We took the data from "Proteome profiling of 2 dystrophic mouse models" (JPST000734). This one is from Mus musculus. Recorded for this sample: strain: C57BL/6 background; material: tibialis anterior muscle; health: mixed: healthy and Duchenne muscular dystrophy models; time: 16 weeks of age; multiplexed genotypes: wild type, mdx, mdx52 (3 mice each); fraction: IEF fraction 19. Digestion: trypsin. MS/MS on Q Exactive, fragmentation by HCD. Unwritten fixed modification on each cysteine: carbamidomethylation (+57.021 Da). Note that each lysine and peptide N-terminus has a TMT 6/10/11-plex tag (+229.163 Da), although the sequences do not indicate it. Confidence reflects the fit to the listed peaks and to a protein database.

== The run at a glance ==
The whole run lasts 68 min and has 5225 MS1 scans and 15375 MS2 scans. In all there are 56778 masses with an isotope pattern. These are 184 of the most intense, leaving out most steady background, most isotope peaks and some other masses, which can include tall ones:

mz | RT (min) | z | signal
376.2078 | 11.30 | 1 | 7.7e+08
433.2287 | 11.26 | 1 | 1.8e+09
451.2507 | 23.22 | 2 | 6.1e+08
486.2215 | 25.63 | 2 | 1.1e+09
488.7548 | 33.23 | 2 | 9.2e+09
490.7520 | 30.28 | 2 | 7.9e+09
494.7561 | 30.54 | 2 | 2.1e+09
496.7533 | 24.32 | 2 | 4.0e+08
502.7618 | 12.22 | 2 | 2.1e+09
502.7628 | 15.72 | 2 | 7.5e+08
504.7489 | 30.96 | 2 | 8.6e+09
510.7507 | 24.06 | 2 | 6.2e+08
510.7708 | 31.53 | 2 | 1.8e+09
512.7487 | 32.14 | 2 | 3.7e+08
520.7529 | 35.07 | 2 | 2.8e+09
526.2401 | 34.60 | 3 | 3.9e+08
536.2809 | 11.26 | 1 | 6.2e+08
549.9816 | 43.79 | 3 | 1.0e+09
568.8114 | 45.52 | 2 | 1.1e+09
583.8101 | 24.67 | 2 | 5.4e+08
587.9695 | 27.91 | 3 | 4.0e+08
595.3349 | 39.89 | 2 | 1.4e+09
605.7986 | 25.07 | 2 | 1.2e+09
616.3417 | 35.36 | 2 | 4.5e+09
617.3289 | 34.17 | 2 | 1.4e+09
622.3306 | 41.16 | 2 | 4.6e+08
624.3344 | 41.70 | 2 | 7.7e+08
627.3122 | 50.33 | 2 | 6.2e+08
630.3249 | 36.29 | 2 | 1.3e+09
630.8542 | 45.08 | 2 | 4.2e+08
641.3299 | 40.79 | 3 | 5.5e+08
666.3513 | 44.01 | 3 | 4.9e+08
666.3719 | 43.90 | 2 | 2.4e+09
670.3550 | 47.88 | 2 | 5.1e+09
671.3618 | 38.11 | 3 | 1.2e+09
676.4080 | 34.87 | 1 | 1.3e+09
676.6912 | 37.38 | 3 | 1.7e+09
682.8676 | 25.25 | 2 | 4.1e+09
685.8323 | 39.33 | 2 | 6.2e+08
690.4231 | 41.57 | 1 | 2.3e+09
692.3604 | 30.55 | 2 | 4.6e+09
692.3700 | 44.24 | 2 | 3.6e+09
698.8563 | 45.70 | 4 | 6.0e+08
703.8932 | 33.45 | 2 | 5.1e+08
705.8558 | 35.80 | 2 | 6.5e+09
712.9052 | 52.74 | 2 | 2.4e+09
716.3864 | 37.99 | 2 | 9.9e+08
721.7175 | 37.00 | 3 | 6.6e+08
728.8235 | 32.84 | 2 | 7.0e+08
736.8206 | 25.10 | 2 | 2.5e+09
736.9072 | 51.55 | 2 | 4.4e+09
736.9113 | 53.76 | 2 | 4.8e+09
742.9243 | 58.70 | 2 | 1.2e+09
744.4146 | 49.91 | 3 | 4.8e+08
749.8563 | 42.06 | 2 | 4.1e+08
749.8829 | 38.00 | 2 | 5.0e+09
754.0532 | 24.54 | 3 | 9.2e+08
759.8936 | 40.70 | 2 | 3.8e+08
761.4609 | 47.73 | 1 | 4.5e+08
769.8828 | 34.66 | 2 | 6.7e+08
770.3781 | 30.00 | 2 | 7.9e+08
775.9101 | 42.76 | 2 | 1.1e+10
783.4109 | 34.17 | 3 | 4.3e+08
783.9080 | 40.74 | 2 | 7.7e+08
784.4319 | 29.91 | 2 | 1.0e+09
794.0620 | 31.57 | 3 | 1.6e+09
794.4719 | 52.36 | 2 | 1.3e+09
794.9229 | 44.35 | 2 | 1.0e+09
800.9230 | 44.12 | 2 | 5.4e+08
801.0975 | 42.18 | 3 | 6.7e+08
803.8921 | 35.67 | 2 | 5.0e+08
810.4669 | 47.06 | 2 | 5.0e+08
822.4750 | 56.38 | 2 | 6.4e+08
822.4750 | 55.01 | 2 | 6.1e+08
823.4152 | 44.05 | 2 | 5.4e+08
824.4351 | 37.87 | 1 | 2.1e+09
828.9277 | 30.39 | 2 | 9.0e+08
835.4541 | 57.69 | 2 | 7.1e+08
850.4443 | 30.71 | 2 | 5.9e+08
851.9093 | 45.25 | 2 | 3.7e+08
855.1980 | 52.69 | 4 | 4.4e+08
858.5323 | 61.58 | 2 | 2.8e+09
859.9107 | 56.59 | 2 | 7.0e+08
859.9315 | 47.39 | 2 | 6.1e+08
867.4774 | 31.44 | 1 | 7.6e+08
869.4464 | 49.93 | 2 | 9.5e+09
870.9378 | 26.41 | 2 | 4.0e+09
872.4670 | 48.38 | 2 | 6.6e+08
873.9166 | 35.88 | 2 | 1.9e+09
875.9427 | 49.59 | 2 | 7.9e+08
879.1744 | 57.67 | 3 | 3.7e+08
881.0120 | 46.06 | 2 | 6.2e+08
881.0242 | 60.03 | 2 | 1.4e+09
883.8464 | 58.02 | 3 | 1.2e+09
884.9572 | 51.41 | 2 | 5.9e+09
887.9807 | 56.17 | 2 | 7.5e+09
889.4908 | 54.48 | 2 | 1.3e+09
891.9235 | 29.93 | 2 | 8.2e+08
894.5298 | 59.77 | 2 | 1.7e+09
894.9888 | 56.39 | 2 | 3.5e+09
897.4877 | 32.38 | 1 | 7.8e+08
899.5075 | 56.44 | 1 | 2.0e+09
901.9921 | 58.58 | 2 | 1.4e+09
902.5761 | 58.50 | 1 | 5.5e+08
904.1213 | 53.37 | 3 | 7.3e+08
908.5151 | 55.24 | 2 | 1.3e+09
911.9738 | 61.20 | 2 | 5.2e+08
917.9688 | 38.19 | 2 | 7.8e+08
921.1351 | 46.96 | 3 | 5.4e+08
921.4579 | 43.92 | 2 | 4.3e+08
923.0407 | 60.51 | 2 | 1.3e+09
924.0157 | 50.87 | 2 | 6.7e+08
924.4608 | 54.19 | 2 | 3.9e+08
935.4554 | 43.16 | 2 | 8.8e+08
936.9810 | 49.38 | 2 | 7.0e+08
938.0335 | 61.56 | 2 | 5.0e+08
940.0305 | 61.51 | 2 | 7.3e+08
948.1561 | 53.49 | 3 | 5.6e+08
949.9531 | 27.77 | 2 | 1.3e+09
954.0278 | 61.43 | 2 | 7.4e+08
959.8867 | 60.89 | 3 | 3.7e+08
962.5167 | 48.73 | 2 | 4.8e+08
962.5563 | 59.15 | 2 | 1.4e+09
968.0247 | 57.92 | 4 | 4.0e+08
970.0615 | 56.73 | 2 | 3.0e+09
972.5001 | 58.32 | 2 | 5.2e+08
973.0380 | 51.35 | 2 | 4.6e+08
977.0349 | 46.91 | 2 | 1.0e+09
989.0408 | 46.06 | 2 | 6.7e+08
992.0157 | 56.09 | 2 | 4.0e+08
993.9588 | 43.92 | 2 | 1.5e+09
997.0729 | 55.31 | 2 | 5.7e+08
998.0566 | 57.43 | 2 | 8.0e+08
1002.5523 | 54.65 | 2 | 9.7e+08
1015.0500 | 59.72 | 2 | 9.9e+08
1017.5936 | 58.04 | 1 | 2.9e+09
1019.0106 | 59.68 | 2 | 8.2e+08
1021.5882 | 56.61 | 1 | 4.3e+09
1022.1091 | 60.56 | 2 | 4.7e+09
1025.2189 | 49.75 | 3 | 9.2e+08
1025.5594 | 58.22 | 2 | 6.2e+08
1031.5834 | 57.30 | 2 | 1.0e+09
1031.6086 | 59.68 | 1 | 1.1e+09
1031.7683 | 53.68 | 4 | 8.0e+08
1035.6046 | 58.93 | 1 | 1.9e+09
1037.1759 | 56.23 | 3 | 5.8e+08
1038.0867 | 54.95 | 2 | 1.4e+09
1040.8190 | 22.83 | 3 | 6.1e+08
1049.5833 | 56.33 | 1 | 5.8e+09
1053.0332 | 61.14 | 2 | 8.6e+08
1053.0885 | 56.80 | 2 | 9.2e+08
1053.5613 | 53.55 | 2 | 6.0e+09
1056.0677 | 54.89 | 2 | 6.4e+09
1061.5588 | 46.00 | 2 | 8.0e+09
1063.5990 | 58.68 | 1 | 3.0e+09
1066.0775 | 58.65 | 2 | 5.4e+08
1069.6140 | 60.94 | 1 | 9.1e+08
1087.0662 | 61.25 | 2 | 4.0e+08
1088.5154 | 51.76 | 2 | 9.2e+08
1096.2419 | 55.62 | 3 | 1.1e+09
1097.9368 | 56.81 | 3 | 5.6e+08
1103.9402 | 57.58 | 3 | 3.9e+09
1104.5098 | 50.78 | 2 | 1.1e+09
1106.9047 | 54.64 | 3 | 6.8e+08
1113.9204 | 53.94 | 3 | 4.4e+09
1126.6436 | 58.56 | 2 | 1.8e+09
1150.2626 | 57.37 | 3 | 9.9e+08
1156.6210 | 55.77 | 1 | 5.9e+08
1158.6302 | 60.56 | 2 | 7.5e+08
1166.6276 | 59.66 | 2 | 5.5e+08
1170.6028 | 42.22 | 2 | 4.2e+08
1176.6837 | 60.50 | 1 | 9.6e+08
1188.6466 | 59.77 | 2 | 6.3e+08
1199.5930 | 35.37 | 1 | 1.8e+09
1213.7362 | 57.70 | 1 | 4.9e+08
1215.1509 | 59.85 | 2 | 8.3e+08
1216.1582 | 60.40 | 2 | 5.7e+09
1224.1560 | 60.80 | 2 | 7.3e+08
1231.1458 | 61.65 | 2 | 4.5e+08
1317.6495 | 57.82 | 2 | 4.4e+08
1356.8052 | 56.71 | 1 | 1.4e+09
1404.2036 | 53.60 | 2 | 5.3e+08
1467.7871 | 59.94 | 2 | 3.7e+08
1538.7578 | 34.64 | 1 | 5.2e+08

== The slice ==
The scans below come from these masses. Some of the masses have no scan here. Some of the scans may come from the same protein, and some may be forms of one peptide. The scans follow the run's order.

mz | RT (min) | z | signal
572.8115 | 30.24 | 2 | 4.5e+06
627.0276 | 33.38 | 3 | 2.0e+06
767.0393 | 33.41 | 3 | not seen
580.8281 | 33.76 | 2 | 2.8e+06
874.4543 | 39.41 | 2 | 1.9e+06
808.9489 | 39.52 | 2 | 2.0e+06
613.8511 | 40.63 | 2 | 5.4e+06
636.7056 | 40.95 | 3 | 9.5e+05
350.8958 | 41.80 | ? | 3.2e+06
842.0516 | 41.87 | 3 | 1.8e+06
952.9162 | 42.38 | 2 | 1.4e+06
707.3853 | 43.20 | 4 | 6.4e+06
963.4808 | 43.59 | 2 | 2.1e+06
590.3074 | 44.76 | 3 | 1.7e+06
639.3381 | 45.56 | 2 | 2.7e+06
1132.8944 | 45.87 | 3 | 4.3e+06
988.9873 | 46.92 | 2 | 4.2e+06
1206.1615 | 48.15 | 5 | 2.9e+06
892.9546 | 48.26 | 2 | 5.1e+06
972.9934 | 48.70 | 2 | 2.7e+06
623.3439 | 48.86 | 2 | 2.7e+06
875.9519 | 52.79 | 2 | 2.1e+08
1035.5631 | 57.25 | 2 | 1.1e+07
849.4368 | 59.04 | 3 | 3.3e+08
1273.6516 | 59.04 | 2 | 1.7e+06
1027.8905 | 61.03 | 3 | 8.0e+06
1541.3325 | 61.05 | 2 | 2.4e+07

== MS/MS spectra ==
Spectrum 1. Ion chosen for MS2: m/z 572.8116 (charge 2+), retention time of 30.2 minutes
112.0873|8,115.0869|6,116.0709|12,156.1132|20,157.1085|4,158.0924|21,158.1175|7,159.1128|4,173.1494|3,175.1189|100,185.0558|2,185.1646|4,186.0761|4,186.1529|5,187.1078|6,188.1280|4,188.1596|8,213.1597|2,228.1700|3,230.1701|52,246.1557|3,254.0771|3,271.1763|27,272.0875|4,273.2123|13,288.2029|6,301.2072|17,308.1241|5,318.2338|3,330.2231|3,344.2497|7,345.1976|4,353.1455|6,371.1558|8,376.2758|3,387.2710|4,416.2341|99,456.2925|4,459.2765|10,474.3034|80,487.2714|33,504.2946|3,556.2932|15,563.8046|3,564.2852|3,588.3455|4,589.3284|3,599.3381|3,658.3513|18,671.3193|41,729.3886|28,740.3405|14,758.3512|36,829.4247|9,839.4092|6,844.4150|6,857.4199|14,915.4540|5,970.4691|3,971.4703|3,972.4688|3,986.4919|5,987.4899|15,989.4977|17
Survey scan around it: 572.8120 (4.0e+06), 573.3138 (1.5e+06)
Peak annotations: 175.12 y1; 416.23 b2; 230.17 whole tag; 729.39 y6; 158.09 y1-NH3; 301.21 b1; 273.21 a1; 112.09 imm(R-NH3); 844.42 y7; 157.11 y1-H2O; 563.80 p-H2O(2+)
Sequence: ADLESPQR
Confidence: 50%

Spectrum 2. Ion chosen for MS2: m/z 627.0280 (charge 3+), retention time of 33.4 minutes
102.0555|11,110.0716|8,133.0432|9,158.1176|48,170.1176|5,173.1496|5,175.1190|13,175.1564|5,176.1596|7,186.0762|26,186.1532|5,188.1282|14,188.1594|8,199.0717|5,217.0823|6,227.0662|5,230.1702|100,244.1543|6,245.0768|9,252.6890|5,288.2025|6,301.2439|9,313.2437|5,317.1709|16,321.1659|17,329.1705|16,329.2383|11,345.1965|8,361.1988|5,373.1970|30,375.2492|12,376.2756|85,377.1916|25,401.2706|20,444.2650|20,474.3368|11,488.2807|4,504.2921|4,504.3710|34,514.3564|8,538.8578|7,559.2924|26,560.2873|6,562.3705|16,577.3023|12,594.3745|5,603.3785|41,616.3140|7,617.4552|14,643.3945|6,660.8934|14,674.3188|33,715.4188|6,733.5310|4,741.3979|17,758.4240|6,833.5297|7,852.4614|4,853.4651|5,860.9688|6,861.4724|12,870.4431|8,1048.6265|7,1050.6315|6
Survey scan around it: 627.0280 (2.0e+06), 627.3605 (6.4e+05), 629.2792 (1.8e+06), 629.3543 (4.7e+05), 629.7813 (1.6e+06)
Peak annotations: 230.17 whole tag; 376.28 y1; 603.38 y6(2+); 674.32 b4; 559.29 b3; 444.27 b2; 660.89 y7(2+); 329.24 b1; 102.06 imm(E); 474.34 y4(2+); 301.24 a1; 538.86 y5(2+); 594.37 y6-H2O(2+); 733.53 y2
Sequence: VDDN(+0.98)EETIKK
Confidence: 99%

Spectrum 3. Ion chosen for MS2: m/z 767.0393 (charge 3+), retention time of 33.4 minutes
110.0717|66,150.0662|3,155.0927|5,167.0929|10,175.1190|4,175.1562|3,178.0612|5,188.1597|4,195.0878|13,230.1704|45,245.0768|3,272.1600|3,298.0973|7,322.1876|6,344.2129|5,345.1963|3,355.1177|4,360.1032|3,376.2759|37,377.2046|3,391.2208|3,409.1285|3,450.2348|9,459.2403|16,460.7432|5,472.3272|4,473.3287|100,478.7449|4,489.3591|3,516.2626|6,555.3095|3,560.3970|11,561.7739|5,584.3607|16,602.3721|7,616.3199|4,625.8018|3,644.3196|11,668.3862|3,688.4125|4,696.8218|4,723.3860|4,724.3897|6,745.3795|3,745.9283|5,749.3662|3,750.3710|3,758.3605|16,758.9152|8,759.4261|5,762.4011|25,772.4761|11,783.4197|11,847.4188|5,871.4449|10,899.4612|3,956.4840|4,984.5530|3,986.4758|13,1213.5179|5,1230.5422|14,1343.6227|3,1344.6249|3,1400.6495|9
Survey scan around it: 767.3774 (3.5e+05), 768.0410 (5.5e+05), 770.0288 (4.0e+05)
Peak annotations: 473.33 y2; 110.07 imm(H); 230.17 whole tag; 376.28 y1; 762.40 y4; 459.24 b2; 584.36 y3-H2O; 758.36 b5; 1230.54 b9; 986.48 b7; 195.09 int. GH; 644.32 b4; 167.09 int. GH-CO; 871.44 b6; 450.23 y5(2+); 1400.65 b11; 602.37 y3; 298.10 int. HC; 516.26 b3; 344.21 b1; 1213.52 b9-NH3; 478.74 y6(2+); 355.12 int. GHC; 956.48 y6; 245.08 int. DE; 899.46 y5; 745.38 y4-NH3; 360.10 int. DED; 1344.62 b10 13C; 1343.62 b10
Sequence: NN(+0.98)GQNLDEDLGHCEPK
Confidence: 90%
Other contenders: N(+0.98)NGQNLDEDLGHCEPK (prob. 10%)

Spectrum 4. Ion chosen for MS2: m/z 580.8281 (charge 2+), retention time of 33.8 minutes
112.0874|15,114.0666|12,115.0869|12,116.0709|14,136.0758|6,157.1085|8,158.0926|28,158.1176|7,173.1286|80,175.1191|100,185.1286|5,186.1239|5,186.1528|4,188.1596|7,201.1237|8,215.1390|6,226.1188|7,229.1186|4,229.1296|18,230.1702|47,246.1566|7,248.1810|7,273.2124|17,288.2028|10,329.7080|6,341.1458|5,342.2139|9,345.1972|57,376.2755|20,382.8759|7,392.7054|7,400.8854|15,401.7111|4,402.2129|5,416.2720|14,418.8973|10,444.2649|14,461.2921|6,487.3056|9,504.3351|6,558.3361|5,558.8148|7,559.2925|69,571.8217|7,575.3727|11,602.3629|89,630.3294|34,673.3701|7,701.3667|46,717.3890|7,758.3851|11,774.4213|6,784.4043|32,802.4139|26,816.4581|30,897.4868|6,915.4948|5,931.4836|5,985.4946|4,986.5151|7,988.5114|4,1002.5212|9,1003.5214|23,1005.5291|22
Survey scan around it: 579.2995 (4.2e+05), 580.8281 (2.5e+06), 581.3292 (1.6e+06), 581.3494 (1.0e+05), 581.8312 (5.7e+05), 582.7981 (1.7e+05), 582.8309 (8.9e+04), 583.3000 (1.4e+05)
Peak annotations: 175.12 y1; 602.36 y6; 559.29 b3; 345.20 b1; 230.17 whole tag; 701.37 b5; 630.33 b4; 784.40 b6-H2O; 816.46 y8; 158.09 y1-NH3; 802.41 b6; 229.13 y2-NH3; 112.09 imm(R-NH3); 444.26 b2; 416.27 a2; 342.21 y3-NH3; 157.11 y1-H2O; 673.37 a5; 246.16 y2; 717.39 y7; 571.82 p-H2O(2+); 897.49 b7-H2O; 215.14 int. TL; 774.42 a6; 915.49 b7; 185.13 int. LA
Sequence: DVDAATLAR
Confidence: 99%

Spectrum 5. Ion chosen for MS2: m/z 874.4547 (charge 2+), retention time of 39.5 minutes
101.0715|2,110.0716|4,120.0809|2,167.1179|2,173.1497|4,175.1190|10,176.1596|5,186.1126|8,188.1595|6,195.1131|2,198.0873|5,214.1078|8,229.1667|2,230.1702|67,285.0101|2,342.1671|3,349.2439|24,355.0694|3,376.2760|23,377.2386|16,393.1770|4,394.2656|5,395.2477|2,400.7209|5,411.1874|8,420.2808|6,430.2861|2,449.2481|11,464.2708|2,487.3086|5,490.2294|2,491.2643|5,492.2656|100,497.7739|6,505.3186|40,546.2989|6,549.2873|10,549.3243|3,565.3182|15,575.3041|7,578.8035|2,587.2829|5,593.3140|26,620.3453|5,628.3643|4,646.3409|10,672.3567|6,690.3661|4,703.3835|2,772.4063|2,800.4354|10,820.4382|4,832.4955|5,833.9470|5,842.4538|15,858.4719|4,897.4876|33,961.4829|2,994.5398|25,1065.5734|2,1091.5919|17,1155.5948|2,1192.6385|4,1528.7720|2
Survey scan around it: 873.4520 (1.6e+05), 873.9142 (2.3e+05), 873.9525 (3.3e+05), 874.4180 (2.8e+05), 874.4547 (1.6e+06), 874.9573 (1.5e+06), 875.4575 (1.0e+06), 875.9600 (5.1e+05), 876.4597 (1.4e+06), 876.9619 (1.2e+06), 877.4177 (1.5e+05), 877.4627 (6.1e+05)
Peak annotations: 492.27 b2; 230.17 whole tag; 505.32 y2; 897.49 y6-CH4SO; 593.31 b3; 994.54 y7-CH4SO; 349.24 a1; 376.28 y1; 1091.59 y8-CH4SO; 377.24 b1; 842.45 p-CH4SO(2+); 565.32 a3; 800.44 y5-CH4SO; 411.19 int. DTPP; 575.30 b3-H2O; 672.36 b4-H2O; 620.35 y3; 487.31 y2-H2O; 690.37 b4; 1192.64 y9-CH4SO; 961.48 y6; 703.38 y4-CH4SO; 1155.59 y8; 120.08 imm(F); 195.11 int. PP; 464.27 a2; 167.12 int. PP-CO
Sequence: FDTPPPPM(+15.99)DEK
Confidence: 90%

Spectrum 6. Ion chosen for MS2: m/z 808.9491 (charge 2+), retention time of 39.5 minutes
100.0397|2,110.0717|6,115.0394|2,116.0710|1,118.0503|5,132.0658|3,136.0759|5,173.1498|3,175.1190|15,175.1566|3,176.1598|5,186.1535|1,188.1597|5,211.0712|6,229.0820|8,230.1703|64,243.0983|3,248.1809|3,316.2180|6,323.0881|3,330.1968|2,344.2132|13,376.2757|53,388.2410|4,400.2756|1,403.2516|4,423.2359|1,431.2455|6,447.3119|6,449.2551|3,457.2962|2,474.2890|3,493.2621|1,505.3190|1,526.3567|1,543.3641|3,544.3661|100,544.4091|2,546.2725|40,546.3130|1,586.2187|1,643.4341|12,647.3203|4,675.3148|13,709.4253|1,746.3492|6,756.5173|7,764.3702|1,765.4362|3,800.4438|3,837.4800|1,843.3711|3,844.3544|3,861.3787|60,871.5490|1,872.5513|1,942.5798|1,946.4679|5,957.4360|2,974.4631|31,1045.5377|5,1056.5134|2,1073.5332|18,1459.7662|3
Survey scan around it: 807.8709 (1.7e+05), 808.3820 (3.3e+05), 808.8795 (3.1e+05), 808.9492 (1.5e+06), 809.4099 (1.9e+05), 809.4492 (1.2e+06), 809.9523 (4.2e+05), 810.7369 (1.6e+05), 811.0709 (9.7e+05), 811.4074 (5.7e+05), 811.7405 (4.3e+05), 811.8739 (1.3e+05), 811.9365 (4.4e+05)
Peak annotations: 544.37 y3; 230.17 whole tag; 861.38 b6; 376.28 y1; 546.27 b3; 974.46 b7; 1073.53 b8; 344.21 b1; 675.31 b4; 643.43 y4; 756.52 y5; 316.22 a1; 447.31 y2; 746.35 b5; 431.25 b2; 1045.54 a8; 946.47 a7; 403.25 a2; 647.32 a4; 844.35 b6-NH3; 843.37 b6-H2O; 1056.51 b8-NH3; 957.44 b7-NH3; 942.58 y7; 526.36 y3-H2O; 871.55 y6
Sequence: NSDEADLVPAK
Confidence: 99%

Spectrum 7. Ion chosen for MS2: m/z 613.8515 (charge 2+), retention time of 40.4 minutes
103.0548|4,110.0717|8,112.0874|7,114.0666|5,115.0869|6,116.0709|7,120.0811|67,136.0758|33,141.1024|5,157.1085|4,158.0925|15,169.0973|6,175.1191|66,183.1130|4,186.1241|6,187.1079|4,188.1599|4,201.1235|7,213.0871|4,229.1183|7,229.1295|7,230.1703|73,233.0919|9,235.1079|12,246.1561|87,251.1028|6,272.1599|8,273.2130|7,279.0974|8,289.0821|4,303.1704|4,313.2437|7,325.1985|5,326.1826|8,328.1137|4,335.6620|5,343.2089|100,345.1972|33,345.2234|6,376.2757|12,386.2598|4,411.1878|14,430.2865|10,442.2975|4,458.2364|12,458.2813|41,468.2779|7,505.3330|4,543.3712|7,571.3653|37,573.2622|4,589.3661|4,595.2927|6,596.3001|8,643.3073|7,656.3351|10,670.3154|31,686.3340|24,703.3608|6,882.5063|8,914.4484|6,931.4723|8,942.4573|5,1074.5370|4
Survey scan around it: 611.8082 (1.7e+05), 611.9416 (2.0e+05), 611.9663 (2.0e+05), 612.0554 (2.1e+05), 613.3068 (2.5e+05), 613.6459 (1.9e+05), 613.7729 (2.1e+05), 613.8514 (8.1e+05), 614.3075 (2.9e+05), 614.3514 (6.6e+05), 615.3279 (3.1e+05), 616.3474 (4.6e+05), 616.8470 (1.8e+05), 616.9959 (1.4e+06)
Peak annotations: 246.16 y2; 230.17 whole tag; 175.12 y1; 458.28 b2; 571.37 b3; 345.20 b1; 158.09 y1-NH3; 411.19 int. PPTD; 430.29 a2; 656.34 y6; 882.51 y8; 229.13 y2-NH3; 543.37 a3; 112.09 imm(R-NH3); 157.11 y1-H2O
Sequence: DLLPPTDAR
Confidence: 98%

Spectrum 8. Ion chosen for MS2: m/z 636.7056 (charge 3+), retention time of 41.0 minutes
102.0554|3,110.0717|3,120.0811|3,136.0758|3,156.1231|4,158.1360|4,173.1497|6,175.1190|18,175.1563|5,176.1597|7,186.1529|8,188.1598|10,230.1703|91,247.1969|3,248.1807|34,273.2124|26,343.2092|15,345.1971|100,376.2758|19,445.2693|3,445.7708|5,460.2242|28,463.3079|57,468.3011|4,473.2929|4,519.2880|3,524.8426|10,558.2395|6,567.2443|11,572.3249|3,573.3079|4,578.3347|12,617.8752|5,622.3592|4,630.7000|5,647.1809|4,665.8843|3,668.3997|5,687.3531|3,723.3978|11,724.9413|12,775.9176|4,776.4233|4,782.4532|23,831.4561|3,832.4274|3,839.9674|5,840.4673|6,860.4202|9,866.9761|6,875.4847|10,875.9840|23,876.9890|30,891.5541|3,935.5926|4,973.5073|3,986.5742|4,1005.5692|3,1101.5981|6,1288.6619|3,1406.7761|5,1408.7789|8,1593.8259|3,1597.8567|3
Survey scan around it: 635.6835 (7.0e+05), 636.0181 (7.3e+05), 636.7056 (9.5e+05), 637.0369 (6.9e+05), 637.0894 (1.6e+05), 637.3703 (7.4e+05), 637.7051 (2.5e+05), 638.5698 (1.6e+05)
Peak annotations: 345.20 b1; 230.17 whole tag; 463.31 y2; 460.22 b2; 782.45 y10(2+); 376.28 y1; 724.94 y9(2+); 578.33 y3; 723.40 b9(2+); 524.84 y5(2+); 860.42 b6; 668.40 y8(2+); 617.88 y7(2+); 630.70 p-H2O(3+); 573.31 b3; 468.30 y4(2+); 473.29 int. KD; 935.59 y4; 665.88 b8(2+); 832.43 a6; 973.51 b7; 102.06 imm(E)
Sequence: N(+0.98)DITGELKDSK
Confidence: 90%

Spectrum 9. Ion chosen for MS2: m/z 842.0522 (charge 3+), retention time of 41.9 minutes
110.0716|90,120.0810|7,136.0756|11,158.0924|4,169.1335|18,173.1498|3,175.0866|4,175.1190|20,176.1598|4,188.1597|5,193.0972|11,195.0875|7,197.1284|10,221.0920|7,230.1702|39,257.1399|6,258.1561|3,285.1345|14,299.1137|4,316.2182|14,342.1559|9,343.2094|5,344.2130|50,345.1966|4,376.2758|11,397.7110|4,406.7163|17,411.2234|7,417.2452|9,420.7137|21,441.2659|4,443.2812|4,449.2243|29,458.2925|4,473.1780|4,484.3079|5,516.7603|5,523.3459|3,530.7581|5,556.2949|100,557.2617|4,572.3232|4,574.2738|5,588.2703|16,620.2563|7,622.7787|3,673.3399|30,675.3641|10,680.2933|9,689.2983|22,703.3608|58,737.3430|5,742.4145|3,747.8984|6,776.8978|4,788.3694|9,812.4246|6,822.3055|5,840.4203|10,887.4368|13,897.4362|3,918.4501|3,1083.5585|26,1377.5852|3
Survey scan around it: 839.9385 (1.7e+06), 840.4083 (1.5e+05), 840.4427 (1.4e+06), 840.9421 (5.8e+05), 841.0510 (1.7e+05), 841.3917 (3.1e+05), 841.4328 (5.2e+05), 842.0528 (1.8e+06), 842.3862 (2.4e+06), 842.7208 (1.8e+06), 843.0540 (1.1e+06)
Peak annotations: 556.29 b3; 110.07 imm(H); 703.36 b4; 344.21 b1; 230.17 whole tag; 449.22 b6(2+); 689.30 b10(2+); 420.71 b5(2+); 175.12 y1; 169.13 int. PV-CO; 588.27 b8(2+); 285.13 int. FH; 316.22 a1; 136.08 imm(Y); 193.10 int. GY-CO; 840.42 b5; 197.13 int. PV; 675.36 a4; 342.16 int. FHG; 680.29 b10-H2O(2+); 221.09 int. GY; 411.22 int. DPVV; 195.09 int. HG; 620.26 y4-H2O; 120.08 imm(F); 257.14 int. FH-CO; 812.42 a5; 737.34 y5; 530.76 b7(2+); 158.09 y1-NH3; 441.27 b2; 473.18 int. HGYD; 897.44 b6; 1377.59 b10; 622.78 b9-H2O(2+)
Sequence: NPDFHGYDSDPVVDVW(+31.99)NMR
Confidence: 55%
Other contenders: NPDFHGYDSDPVVDVWNM(+31.99)R (prob. 30%)

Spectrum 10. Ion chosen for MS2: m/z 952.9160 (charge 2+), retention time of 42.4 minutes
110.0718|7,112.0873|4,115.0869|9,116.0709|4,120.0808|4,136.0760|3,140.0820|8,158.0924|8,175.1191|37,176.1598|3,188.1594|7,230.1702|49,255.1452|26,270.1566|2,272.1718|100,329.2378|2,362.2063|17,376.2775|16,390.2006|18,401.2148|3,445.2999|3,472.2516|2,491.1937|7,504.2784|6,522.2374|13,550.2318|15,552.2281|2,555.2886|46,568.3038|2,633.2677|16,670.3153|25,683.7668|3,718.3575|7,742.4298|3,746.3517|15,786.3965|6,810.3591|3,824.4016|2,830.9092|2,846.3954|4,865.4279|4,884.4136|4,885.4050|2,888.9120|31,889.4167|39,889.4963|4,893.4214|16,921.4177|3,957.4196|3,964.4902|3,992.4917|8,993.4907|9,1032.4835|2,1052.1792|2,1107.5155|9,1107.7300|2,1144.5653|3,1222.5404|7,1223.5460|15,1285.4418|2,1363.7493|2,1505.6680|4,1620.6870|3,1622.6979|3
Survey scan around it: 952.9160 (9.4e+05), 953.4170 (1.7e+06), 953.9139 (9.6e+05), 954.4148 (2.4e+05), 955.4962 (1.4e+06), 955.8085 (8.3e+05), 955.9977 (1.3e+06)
Peak annotations: 272.17 y2; 230.17 whole tag; 555.29 y5-CH4SO; 175.12 y1; 255.15 y2-NH3; 670.32 y6-CH4SO; 390.20 b1; 362.21 a1; 633.27 b3-CH4SO; 893.42 b5-CH4SO; 550.23 b2; 746.35 b4-CH4SO; 522.24 a2; 1107.52 b7-CH4SO; 993.49 b6-CH4SO 13C; 992.49 b6-CH4SO; 158.09 y1-NH3; 1222.54 b8-CH4SO; 120.08 imm(F); 112.09 imm(R-NH3); 884.41 y8-CH4SO; 957.42 b5; 401.21 y3; 810.36 b4; 1144.57 y10-CH4SO; 472.25 y4
Sequence: CCM(+15.99)LFVDDM(+15.99)AEPR
Confidence: 99%

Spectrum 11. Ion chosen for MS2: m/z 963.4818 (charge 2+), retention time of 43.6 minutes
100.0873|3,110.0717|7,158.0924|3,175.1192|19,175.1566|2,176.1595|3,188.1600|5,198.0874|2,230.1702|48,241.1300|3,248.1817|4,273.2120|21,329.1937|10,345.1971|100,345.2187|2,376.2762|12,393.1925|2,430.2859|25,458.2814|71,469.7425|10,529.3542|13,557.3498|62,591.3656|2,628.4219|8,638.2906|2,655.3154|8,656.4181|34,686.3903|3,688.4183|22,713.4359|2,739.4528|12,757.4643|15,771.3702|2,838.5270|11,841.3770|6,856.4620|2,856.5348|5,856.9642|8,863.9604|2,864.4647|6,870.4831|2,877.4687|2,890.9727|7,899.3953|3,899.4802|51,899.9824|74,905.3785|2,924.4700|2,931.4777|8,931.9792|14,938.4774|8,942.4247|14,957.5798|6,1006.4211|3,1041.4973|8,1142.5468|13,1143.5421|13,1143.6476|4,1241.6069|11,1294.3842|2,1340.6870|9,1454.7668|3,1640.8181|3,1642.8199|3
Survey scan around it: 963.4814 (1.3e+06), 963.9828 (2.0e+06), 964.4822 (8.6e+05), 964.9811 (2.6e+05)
Peak annotations: 345.20 b1; 458.28 b2; 557.35 b3; 230.17 whole tag; 656.42 b4; 430.29 a2; 175.12 y1; 757.46 b5; 931.98 p-CH4SO(2+) 13C; 529.35 a3; 739.45 b5-H2O; 838.53 b6-H2O; 329.19 y3-CH4SO; 628.42 a4; 931.48 p-CH4SO(2+); 957.58 b7; 856.53 b6; 1143.65 b9; 1006.42 y9-CH4SO; 158.09 y1-NH3; 905.38 y8-CH4SO; 393.19 y3
Sequence: DIVVTVTGENM(+15.99)EAM(+15.99)R
Confidence: 99%

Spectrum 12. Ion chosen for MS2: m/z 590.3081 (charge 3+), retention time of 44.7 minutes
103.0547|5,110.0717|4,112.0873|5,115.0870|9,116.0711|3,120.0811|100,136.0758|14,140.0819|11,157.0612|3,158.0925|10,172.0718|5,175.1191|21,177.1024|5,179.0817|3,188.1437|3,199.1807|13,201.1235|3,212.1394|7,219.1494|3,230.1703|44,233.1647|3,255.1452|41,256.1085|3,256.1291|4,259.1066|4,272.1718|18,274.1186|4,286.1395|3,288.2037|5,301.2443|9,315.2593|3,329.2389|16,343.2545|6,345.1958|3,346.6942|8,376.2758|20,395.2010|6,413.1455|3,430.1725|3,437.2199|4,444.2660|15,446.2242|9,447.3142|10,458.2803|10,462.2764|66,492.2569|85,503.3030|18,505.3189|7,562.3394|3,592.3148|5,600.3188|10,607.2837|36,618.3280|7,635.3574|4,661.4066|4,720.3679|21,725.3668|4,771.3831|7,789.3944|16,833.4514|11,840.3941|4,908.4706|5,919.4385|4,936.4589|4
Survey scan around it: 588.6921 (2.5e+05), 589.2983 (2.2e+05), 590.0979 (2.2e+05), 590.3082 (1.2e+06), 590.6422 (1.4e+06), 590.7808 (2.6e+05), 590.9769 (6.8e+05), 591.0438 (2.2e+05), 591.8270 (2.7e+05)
Peak annotations: 120.08 imm(F); 492.26 y4; 230.17 whole tag; 255.15 y2-NH3; 607.28 y5; 720.37 y6; 175.12 y1; 503.30 a3; 272.17 y2; 329.24 b1; 789.39 b6; 444.27 b2; 136.08 imm(Y); 833.45 y7; 158.09 y1-NH3; 600.32 b4-H2O; 301.24 a1; 618.33 b4; 771.38 b6-H2O; 112.09 imm(R-NH3); 908.47 a7; 172.07 int. NG; 936.46 b7; 919.44 b7-NH3; 286.14 int. IDG
Sequence: VDSSNGFLIDGYPR
Confidence: 99%

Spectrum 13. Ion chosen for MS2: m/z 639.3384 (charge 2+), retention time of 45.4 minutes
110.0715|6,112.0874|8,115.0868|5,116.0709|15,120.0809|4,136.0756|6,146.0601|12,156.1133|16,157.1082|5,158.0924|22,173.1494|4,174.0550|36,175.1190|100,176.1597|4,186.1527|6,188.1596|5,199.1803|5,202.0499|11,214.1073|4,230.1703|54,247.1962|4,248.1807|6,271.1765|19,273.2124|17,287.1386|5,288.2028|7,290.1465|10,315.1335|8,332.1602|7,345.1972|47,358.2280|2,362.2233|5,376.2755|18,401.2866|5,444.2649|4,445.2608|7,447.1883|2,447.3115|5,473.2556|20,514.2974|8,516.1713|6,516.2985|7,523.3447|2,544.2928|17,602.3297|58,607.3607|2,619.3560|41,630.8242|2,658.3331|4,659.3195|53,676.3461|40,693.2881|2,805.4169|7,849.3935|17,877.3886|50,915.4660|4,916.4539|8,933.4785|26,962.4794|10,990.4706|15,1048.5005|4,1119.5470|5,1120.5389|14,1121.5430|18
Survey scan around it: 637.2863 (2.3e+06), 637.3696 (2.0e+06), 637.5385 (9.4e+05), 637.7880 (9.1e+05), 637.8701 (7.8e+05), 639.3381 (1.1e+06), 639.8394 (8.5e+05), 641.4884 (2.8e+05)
Peak annotations: 175.12 y1; 602.33 y4-NH3; 230.17 whole tag; 659.32 b4; 877.39 b5; 345.20 b1; 619.36 y4; 933.48 y7; 158.09 y1-NH3; 473.26 b2; 271.18 y2-NH3; 849.39 a5; 544.29 b3; 990.47 b6; 962.48 a6; 112.09 imm(R-NH3); 916.45 y7-NH3; 288.20 y2; 805.42 y6; 332.16 int. W(+31.99)L; 516.30 a3; 445.26 a2; 401.29 y3; 157.11 y1-H2O; 915.47 y7-H2O; 630.82 p-NH3(2+); 447.19 int. DW(+31.99)L
Sequence: DQADW(+31.99)LLR
Confidence: 90%

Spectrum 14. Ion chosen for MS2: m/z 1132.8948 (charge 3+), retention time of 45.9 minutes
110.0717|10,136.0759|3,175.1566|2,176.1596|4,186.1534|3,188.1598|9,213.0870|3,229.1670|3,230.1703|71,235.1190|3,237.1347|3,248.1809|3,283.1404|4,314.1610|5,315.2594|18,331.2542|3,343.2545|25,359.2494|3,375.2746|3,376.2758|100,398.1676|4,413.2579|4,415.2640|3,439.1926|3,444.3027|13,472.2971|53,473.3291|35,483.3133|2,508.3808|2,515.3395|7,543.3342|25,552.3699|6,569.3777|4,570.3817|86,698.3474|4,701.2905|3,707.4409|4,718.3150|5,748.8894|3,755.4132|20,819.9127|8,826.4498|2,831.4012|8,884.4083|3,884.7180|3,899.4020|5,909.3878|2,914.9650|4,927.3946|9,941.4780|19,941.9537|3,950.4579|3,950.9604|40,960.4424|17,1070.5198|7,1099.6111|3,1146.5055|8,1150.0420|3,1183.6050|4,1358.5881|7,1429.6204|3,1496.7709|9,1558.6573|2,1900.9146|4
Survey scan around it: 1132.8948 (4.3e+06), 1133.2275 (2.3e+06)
Peak annotations: 376.28 y1; 570.38 y3; 230.17 whole tag; 472.30 b2; 950.96 b15(2+); 473.33 y2; 343.25 b1; 543.33 b3; 755.41 b5; 941.48 b7; 315.26 a1; 444.30 a2; 110.07 imm(H); 1496.77 y11; 819.91 b13(2+); 1070.52 b8; 515.34 a3; 552.37 y3-H2O; 718.32 int. PRSDFD; 707.44 y4; 398.17 int. DPGQ; 1900.91 b15; 1183.61 b9; 283.14 int. PGQ; 359.25 y1-NH3; 235.12 int. HP; 1099.61 y7; 136.08 imm(Y); 213.09 int. PD; 941.95 b15-H2O(2+); 748.89 y11(2+); 826.45 b6
Sequence: LEAPDADELPRSDFDPGQDTYQHPPK
Confidence: 99%

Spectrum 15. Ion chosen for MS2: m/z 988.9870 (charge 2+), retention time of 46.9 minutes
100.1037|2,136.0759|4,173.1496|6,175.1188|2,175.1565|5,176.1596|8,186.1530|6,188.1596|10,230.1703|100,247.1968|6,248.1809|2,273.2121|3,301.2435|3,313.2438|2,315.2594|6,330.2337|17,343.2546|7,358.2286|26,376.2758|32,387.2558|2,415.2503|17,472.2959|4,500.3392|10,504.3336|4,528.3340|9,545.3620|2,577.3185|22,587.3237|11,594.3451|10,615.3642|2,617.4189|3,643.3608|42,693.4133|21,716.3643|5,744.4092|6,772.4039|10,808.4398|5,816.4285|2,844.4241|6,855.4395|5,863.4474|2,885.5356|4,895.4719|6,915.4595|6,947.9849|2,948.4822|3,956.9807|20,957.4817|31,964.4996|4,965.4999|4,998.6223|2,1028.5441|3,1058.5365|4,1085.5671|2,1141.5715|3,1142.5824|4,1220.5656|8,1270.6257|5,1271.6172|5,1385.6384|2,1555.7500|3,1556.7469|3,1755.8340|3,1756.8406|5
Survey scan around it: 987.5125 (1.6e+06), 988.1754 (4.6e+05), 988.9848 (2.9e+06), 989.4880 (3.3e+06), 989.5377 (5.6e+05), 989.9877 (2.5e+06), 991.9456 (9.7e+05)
Peak annotations: 230.17 whole tag; 643.36 b4; 376.28 y1; 358.23 b1; 577.32 y2-NH3; 693.41 y3; 330.23 a1; 415.25 b2; 772.40 b5; 594.35 y2; 500.34 a3; 528.33 b3; 1220.57 b9-CH4SO; 744.41 a5; 895.47 y5; 808.44 y4; 855.44 b6-CH4SO; 1058.54 y6; 136.08 imm(Y); 1142.58 y7-CH4SO 13C; 1141.57 y7-CH4SO; 1556.75 y11-CH4SO 13C; 1555.75 y11-CH4SO; 615.36 a4; 1385.64 y9-CH4SO; 387.26 a2
Sequence: QGLDEM(+15.99)YSDVW(+31.99)K
Confidence: 90%

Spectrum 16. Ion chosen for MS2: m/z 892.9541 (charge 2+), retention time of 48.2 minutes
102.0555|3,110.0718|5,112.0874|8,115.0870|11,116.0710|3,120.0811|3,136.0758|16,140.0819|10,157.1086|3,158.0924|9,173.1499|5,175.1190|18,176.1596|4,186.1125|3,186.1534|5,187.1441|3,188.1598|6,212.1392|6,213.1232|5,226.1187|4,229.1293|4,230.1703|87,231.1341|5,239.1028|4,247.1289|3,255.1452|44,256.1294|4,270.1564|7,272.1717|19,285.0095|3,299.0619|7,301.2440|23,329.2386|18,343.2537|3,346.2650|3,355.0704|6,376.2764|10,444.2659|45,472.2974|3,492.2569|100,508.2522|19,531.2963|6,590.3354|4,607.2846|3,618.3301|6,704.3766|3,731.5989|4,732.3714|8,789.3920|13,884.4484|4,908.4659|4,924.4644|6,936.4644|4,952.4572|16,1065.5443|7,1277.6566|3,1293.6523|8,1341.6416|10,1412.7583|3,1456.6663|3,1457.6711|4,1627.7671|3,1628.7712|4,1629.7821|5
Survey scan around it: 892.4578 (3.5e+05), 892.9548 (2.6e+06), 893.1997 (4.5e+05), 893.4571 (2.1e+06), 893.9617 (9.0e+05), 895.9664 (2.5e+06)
Peak annotations: nothing assigned
Sequence: not identified

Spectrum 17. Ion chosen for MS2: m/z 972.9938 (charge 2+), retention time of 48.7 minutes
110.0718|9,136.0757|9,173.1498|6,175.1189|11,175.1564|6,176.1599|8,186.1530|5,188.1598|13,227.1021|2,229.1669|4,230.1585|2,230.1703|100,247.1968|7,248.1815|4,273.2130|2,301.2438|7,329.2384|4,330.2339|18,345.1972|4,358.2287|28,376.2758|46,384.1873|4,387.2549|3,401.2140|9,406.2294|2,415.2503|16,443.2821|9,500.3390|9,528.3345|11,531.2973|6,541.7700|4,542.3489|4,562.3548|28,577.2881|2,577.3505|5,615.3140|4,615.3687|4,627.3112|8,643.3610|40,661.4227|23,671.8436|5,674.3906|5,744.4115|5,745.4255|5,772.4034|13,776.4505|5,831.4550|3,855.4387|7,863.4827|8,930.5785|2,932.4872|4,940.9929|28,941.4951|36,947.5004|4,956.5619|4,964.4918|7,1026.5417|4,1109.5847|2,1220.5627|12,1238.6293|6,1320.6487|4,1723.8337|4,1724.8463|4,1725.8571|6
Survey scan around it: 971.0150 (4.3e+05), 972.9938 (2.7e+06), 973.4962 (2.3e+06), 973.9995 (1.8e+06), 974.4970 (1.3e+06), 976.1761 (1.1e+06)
Relative to scan 15, this peptide measures about 31.99 Da lighter. The peaks in common include scan 15's b1, b2, b3, b4, b5 and y1. Shifted by that mass: scan 15's y2 to 562.35, y3 to 661.42, y4 to 776.45, y5 to 863.48, y6 to 1026.54.
Peak annotations: 230.17 whole tag; 376.28 y1; 643.36 b4; 941.50 p-CH4SO(2+) 13C; 562.35 y2; 358.23 b1; 940.99 p-CH4SO(2+); 661.42 y3; 330.23 a1; 415.25 b2; 772.40 b5; 1220.56 b9-CH4SO; 528.33 b3; 500.34 a3; 136.08 imm(Y); 863.48 y5; 855.44 b6-CH4SO; 1238.63 y8-CH4SO; 744.41 a5; 776.45 y4; 615.37 a4; 1026.54 y6; 387.25 a2; 1109.58 y7-CH4SO
Sequence: QGLDEM(+15.99)YSDVWK
Confidence: 99%

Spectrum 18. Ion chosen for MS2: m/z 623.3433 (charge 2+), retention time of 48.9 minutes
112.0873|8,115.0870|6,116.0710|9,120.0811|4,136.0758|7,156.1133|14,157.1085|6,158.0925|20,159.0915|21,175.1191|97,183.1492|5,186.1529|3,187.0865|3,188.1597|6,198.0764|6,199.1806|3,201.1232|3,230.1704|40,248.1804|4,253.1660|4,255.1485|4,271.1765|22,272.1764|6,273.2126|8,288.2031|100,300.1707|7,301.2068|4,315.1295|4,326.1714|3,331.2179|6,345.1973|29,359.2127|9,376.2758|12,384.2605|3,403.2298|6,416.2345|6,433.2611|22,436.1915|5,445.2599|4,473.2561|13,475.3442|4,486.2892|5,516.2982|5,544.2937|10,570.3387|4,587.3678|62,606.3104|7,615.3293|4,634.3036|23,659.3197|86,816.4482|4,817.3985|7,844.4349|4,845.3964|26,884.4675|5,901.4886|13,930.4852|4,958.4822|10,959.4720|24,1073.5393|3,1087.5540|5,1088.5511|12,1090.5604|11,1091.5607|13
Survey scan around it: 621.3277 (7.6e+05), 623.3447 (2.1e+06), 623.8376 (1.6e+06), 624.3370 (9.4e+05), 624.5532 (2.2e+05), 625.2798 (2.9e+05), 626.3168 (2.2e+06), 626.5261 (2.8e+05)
Compared with scan 13, the neutral mass is about 31.99 Da lighter. Recurring here: scan 13's b1, b2, b3, b4, y1 and y2. Shifted by that mass: scan 13's b5 to 845.40, b6 to 958.48, y4 to 587.37, y7 to 901.49.
Peak annotations: 288.20 y2; 175.12 y1; 659.32 b4; 587.37 y4; 230.17 whole tag; 345.20 b1; 845.40 b5; 271.18 y2-NH3; 159.09 imm(W); 158.09 y1-NH3; 473.26 b2; 901.49 y7; 544.29 b3; 958.48 b6; 112.09 imm(R-NH3); 300.17 int. WL; 272.18 int. WL-CO; 157.11 y1-H2O; 516.30 a3; 884.47 y7-NH3; 445.26 a2; 570.34 y4-NH3; 930.49 a6; 315.13 int. QAD; 384.26 y3-NH3
Sequence: DQADWLLR
Confidence: 99%

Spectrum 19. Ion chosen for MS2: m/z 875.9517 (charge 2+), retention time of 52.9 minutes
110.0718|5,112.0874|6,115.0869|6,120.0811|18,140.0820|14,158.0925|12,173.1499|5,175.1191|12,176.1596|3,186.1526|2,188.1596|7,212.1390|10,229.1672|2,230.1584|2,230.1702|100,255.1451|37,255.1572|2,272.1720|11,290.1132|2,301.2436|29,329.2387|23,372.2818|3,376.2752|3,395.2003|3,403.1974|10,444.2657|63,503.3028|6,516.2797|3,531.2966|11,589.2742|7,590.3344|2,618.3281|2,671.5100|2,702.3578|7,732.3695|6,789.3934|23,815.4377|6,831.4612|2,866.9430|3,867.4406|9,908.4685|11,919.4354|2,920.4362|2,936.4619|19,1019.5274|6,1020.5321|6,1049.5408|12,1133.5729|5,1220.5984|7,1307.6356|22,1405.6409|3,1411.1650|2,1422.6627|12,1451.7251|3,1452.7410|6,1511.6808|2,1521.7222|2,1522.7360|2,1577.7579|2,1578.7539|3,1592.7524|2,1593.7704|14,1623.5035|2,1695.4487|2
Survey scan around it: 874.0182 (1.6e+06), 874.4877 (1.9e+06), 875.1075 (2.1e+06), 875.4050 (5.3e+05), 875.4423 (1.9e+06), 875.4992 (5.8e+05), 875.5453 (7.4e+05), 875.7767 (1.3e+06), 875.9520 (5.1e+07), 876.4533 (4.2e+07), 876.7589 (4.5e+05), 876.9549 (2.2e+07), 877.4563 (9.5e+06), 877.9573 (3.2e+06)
Compared with scan 12, the neutral mass is about 18.01 Da lighter. The peaks in common include scan 12's b1, b2, b4, b6, b7, y1 and y2. Shifted by that mass: scan 12's y5 to 589.27, y6 to 702.36, y7 to 815.44.
Peak annotations: 230.17 whole tag; 444.27 b2; 255.15 y2-NH3; 301.24 a1; 329.24 b1; 789.39 b6; 1307.64 y12; 936.46 b7; 120.08 imm(F); 1049.54 b8; 1422.66 y13; 158.09 y1-NH3; 175.12 y1; 908.47 a7; 531.30 b3; 272.17 y2; 867.44 p-NH3(2+); 702.36 y6; 1220.60 y11; 589.27 y5; 503.30 a3; 1020.53 y9 13C; 112.09 imm(R-NH3); 1019.53 y9; 732.37 b5; 815.44 y7; 1133.57 y10; 866.94 p-H2O(2+); 1405.64 y13-NH3; 618.33 b4; 590.33 a4; 919.44 b7-NH3
Sequence: VDSSNGFLID(-18.01)GYPR
Confidence: 85%

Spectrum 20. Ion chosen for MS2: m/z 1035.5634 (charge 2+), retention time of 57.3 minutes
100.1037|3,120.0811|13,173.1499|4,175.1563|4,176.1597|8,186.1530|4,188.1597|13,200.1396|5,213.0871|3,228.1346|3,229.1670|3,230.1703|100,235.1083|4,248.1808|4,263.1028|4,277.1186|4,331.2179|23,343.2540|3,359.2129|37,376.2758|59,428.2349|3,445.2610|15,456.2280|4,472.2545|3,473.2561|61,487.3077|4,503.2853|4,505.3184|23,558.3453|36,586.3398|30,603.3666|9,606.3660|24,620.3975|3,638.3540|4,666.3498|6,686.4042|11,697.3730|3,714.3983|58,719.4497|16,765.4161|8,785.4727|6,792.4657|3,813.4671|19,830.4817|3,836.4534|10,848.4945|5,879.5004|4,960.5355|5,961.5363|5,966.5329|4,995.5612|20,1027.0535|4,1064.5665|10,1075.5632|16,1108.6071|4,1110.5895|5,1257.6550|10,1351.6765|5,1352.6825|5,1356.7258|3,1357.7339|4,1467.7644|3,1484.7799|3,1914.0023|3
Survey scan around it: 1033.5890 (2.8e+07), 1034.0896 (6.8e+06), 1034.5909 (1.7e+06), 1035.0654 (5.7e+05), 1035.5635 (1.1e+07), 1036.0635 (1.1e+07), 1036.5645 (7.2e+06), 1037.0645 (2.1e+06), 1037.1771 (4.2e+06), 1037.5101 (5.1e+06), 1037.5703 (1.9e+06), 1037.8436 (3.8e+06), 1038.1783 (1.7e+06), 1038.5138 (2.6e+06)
Peak annotations: 230.17 whole tag; 473.26 b2; 376.28 y1; 714.40 b4; 359.21 b1; 558.35 a3; 586.34 b3; 606.37 y3; 505.32 y2; 331.22 a1; 995.56 y6; 813.47 b5; 1075.56 b7; 719.45 y4; 445.26 a2; 120.08 imm(F); 686.40 a4; 1257.66 y8; 785.47 a5; 1110.59 y7; 1352.68 b9 13C; 1351.68 b9; 848.49 y5; 961.54 b6 13C; 200.14 int. NI-CO; 960.54 b6; 487.31 y2-H2O; 456.23 b2-NH3; 235.11 int. FD-CO; 1357.73 y9 13C; 263.10 int. FD; 277.12 int. FE; 1027.05 p-NH3(2+); 1356.73 y9; 830.48 y5-H2O; 1467.76 y10-NH3; 1484.78 y10; 697.37 b4-NH3; 228.13 int. NI
Sequence: ENIQVFDFELTEK
Confidence: 99%

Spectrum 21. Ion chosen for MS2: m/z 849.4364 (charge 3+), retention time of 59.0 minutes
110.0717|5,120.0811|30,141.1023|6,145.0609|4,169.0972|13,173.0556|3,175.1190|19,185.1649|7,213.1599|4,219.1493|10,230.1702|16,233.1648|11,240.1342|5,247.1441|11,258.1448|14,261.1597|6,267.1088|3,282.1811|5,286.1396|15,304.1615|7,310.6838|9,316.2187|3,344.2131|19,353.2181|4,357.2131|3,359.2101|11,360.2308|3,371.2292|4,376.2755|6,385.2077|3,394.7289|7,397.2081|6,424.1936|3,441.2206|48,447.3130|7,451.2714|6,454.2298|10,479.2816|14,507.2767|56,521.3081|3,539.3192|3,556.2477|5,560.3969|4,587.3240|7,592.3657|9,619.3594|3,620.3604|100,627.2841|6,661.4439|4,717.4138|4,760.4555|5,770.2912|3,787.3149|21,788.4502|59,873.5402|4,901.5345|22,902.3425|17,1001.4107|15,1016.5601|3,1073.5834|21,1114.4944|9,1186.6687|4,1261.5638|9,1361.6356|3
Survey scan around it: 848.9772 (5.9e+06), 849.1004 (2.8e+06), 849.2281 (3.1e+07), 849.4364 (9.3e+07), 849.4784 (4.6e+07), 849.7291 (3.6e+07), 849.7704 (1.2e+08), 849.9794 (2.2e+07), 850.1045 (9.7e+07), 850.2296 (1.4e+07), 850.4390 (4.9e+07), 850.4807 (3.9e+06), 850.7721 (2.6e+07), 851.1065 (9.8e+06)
Peak annotations: 620.36 b3; 788.45 b5; 507.28 b2; 441.22 y3; 120.08 imm(F); 901.53 b6; 787.31 y6; 1073.58 b8; 175.12 y1; 344.21 b1; 902.34 y7; 230.17 whole tag; 286.14 int. IN(+0.98)G; 1001.41 y8; 479.28 a2; 169.10 int. PA; 233.16 int. FL-CO; 247.14 int. VF; 454.23 int. PAIN(+0.98)G; 219.15 int. VF-CO; 592.37 a3; 1114.49 y9; 1261.56 y10; 185.16 int. IV-CO; 304.16 y2; 397.21 int. PAIN(+0.98); 141.10 int. PA-CO; 261.16 int. FL; 627.28 y5; 760.46 a5; 282.18 int. LPA; 110.07 imm(H); 556.25 y4; 145.06 int. N(+0.98)G-CO; 213.16 int. IV; 717.41 b4; 873.54 a6; 1186.67 b9; 1016.56 b7; 267.11 int. HE; 316.22 a1; 424.19 y3-NH3; 173.06 int. N(+0.98)G; 385.21 int. N(+0.98)GIV; 360.23 int. IVF; 770.29 y6-NH3
Sequence: NYLPAIN(+0.98)GIVFLVDCADHER
Confidence: 99%

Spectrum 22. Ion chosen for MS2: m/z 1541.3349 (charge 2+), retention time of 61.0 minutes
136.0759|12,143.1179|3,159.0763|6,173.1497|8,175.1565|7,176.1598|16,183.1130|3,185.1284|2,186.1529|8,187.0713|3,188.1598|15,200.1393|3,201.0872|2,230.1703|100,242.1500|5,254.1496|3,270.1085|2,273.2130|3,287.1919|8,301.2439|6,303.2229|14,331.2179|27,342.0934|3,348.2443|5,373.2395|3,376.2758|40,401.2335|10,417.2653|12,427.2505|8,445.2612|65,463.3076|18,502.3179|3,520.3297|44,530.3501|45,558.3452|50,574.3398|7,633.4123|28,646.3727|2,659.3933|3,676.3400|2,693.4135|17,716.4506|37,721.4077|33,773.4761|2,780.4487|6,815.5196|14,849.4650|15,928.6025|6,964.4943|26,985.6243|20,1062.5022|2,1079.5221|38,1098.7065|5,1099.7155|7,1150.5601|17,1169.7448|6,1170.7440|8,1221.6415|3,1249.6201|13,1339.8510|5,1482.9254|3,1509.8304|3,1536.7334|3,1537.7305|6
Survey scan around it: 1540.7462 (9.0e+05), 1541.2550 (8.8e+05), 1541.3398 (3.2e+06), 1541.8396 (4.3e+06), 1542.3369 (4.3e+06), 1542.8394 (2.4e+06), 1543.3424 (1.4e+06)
Peak annotations: 230.17 whole tag; 445.26 b2; 558.35 b3; 530.35 a3; 520.33 y3; 376.28 y1; 1079.52 b7; 716.45 y5-CH4SO; 721.41 b4; 633.41 y4; 331.22 b1; 964.49 b6; 985.62 y8-CH4SO; 463.31 y2; 1150.56 b8; 693.41 a4; 849.47 b5; 815.52 y6-CH4SO; 303.22 a1; 1249.62 b9; 417.27 a2; 136.08 imm(Y); 427.25 b2-H2O; 1170.74 y10-CH4SO 13C; 1099.72 y9-CH4SO 13C; 1169.74 y10-CH4SO; 159.08 int. TG; 780.45 y5; 928.60 y7-CH4SO; 242.15 int. AGL; 1098.71 y9-CH4SO; 1339.85 y12-CH4SO; 1536.73 b12; 502.32 y3-H2O; 187.07 int. DA; 201.09 int. EA; 185.13 int. LA; 1062.50 b7-NH3
Sequence: TNLYQDDAVTGEAAGLALGLVM(+15.99)LGSK
Confidence: 99%

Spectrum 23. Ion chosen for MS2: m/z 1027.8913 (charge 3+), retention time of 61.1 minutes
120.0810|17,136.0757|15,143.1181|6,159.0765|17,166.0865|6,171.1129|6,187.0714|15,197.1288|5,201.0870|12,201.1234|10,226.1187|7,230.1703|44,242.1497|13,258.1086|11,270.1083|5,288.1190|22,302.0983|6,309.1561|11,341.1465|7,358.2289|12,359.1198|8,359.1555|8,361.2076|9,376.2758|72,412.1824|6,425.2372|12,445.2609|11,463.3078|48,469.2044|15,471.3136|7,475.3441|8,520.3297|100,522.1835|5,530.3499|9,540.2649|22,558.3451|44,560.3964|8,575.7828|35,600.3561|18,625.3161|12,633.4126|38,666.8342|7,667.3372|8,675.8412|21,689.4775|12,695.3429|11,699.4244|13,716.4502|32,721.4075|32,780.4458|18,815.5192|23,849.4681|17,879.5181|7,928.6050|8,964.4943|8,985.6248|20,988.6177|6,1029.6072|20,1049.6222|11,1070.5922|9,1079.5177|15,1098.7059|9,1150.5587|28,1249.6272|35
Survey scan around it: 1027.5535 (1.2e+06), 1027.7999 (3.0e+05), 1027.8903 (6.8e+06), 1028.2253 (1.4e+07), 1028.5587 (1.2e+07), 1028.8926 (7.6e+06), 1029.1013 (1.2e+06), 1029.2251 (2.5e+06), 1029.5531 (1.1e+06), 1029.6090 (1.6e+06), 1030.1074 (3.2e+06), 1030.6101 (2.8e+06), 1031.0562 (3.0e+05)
Same neutral mass as scan 22, at another charge and at about the same time. Recurring here: scan 22's b7, b8, b9, y1, y2, y3, y4 and y5.
Peak annotations: 520.33 y3; 376.28 y1; 463.31 y2; 230.17 whole tag; 558.35 b3; 633.41 y4; 1249.63 b9; 716.45 y5-CH4SO; 721.41 b4; 1150.56 b8; 815.52 y6-CH4SO; 288.12 int. TGE; 985.62 y8-CH4SO; 780.45 y5; 849.47 b5; 159.08 int. TG; 1079.52 b7; 187.07 int. DA; 136.08 imm(Y); 242.15 int. AGL; 201.09 int. EA; 258.11 int. GEA; 445.26 b2; 1049.62 y8; 201.12 int. VT; 1098.71 y9-CH4SO; 530.35 a3; 964.49 b6; 359.16 int. TGEA; 359.12 int. QDD; 928.61 y7-CH4SO; 879.52 y6; 302.10 int. DDA; 171.11 int. AV; 143.12 int. AV-CO; 522.18 int. YQDD; 270.11 int. TGE-H2O
Sequence: TNLYQDDAVTGEAAGLALGLVM(+15.99)LGSK
Confidence: 99%

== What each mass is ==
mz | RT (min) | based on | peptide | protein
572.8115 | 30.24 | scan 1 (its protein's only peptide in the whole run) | ADLESPQR (uncertain) | Klf13, if the peptide is right (rests on one peptide)
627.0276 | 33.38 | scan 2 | VDDN(+0.98)EETIKK | Ak1
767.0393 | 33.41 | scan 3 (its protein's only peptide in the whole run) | NN(+0.98)GQNLDEDLGHCEPK (site uncertain) | Grpel1 (rests on one peptide)
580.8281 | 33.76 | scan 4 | DVDAATLAR | Des
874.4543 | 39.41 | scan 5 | FDTPPPPM(+15.99)DEK | Pgam2
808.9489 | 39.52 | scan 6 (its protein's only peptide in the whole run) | NSDEADLVPAK | Cbx1 (rests on one peptide)
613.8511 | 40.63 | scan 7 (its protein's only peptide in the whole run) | DLLPPTDAR | Osbpl6 (rests on one peptide)
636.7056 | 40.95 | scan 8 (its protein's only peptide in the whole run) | N(+0.98)DITGELKDSK | Nqo1 (rests on one peptide)
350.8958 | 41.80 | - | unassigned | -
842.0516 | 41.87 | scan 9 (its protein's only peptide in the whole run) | NPDFHGYDSDPVVDVW(+31.99)NMR (site uncertain) | Ndufb11 (rests on one peptide)
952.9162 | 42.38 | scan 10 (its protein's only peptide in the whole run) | CCM(+15.99)LFVDDM(+15.99)AEPR | Ccar2 (rests on one peptide)
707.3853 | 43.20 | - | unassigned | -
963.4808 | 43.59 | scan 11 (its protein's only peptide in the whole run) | DIVVTVTGENM(+15.99)EAM(+15.99)R | Crppa (rests on one peptide)
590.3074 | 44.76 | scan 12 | VDSSNGFLIDGYPR | Ak1
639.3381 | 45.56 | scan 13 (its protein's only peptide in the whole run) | DQADW(+31.99)LLR | Adcy9 (rests on one peptide)
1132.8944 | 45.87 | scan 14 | LEAPDADELPRSDFDPGQDTYQHPPK | Aco2
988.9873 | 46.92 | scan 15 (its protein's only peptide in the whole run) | QGLDEM(+15.99)YSDVW(+31.99)K | Rufy1 (rests on one peptide)
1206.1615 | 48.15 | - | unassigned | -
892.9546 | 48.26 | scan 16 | unassigned | -
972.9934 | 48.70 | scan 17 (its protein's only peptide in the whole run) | QGLDEM(+15.99)YSDVWK | Rufy1 (rests on one peptide)
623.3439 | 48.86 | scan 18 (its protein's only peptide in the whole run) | DQADWLLR | Adcy9 (rests on one peptide)
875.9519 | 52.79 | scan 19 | VDSSNGFLID(-18.01)GYPR | Ak1
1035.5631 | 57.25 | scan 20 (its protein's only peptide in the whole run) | ENIQVFDFELTEK | Akr1e2 (rests on one peptide)
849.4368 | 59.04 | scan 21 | NYLPAIN(+0.98)GIVFLVDCADHER | Sar1b
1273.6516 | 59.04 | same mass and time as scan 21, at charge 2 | NYLPAIN(+0.98)GIVFLVDCADHER | Sar1b
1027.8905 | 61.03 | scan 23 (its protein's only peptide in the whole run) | TNLYQDDAVTGEAAGLALGLVM(+15.99)LGSK | Psmd1 (rests on one peptide)
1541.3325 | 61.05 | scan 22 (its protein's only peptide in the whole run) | TNLYQDDAVTGEAAGLALGLVM(+15.99)LGSK | Psmd1 (rests on one peptide)

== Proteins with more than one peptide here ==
- Scans 2, 12 and 19: 2 peptides of Adenylate kinase isoenzyme 1 (Ak1, Q9R0Y5). These scans cover residues 84-97 and 139-148 of its 194 residues.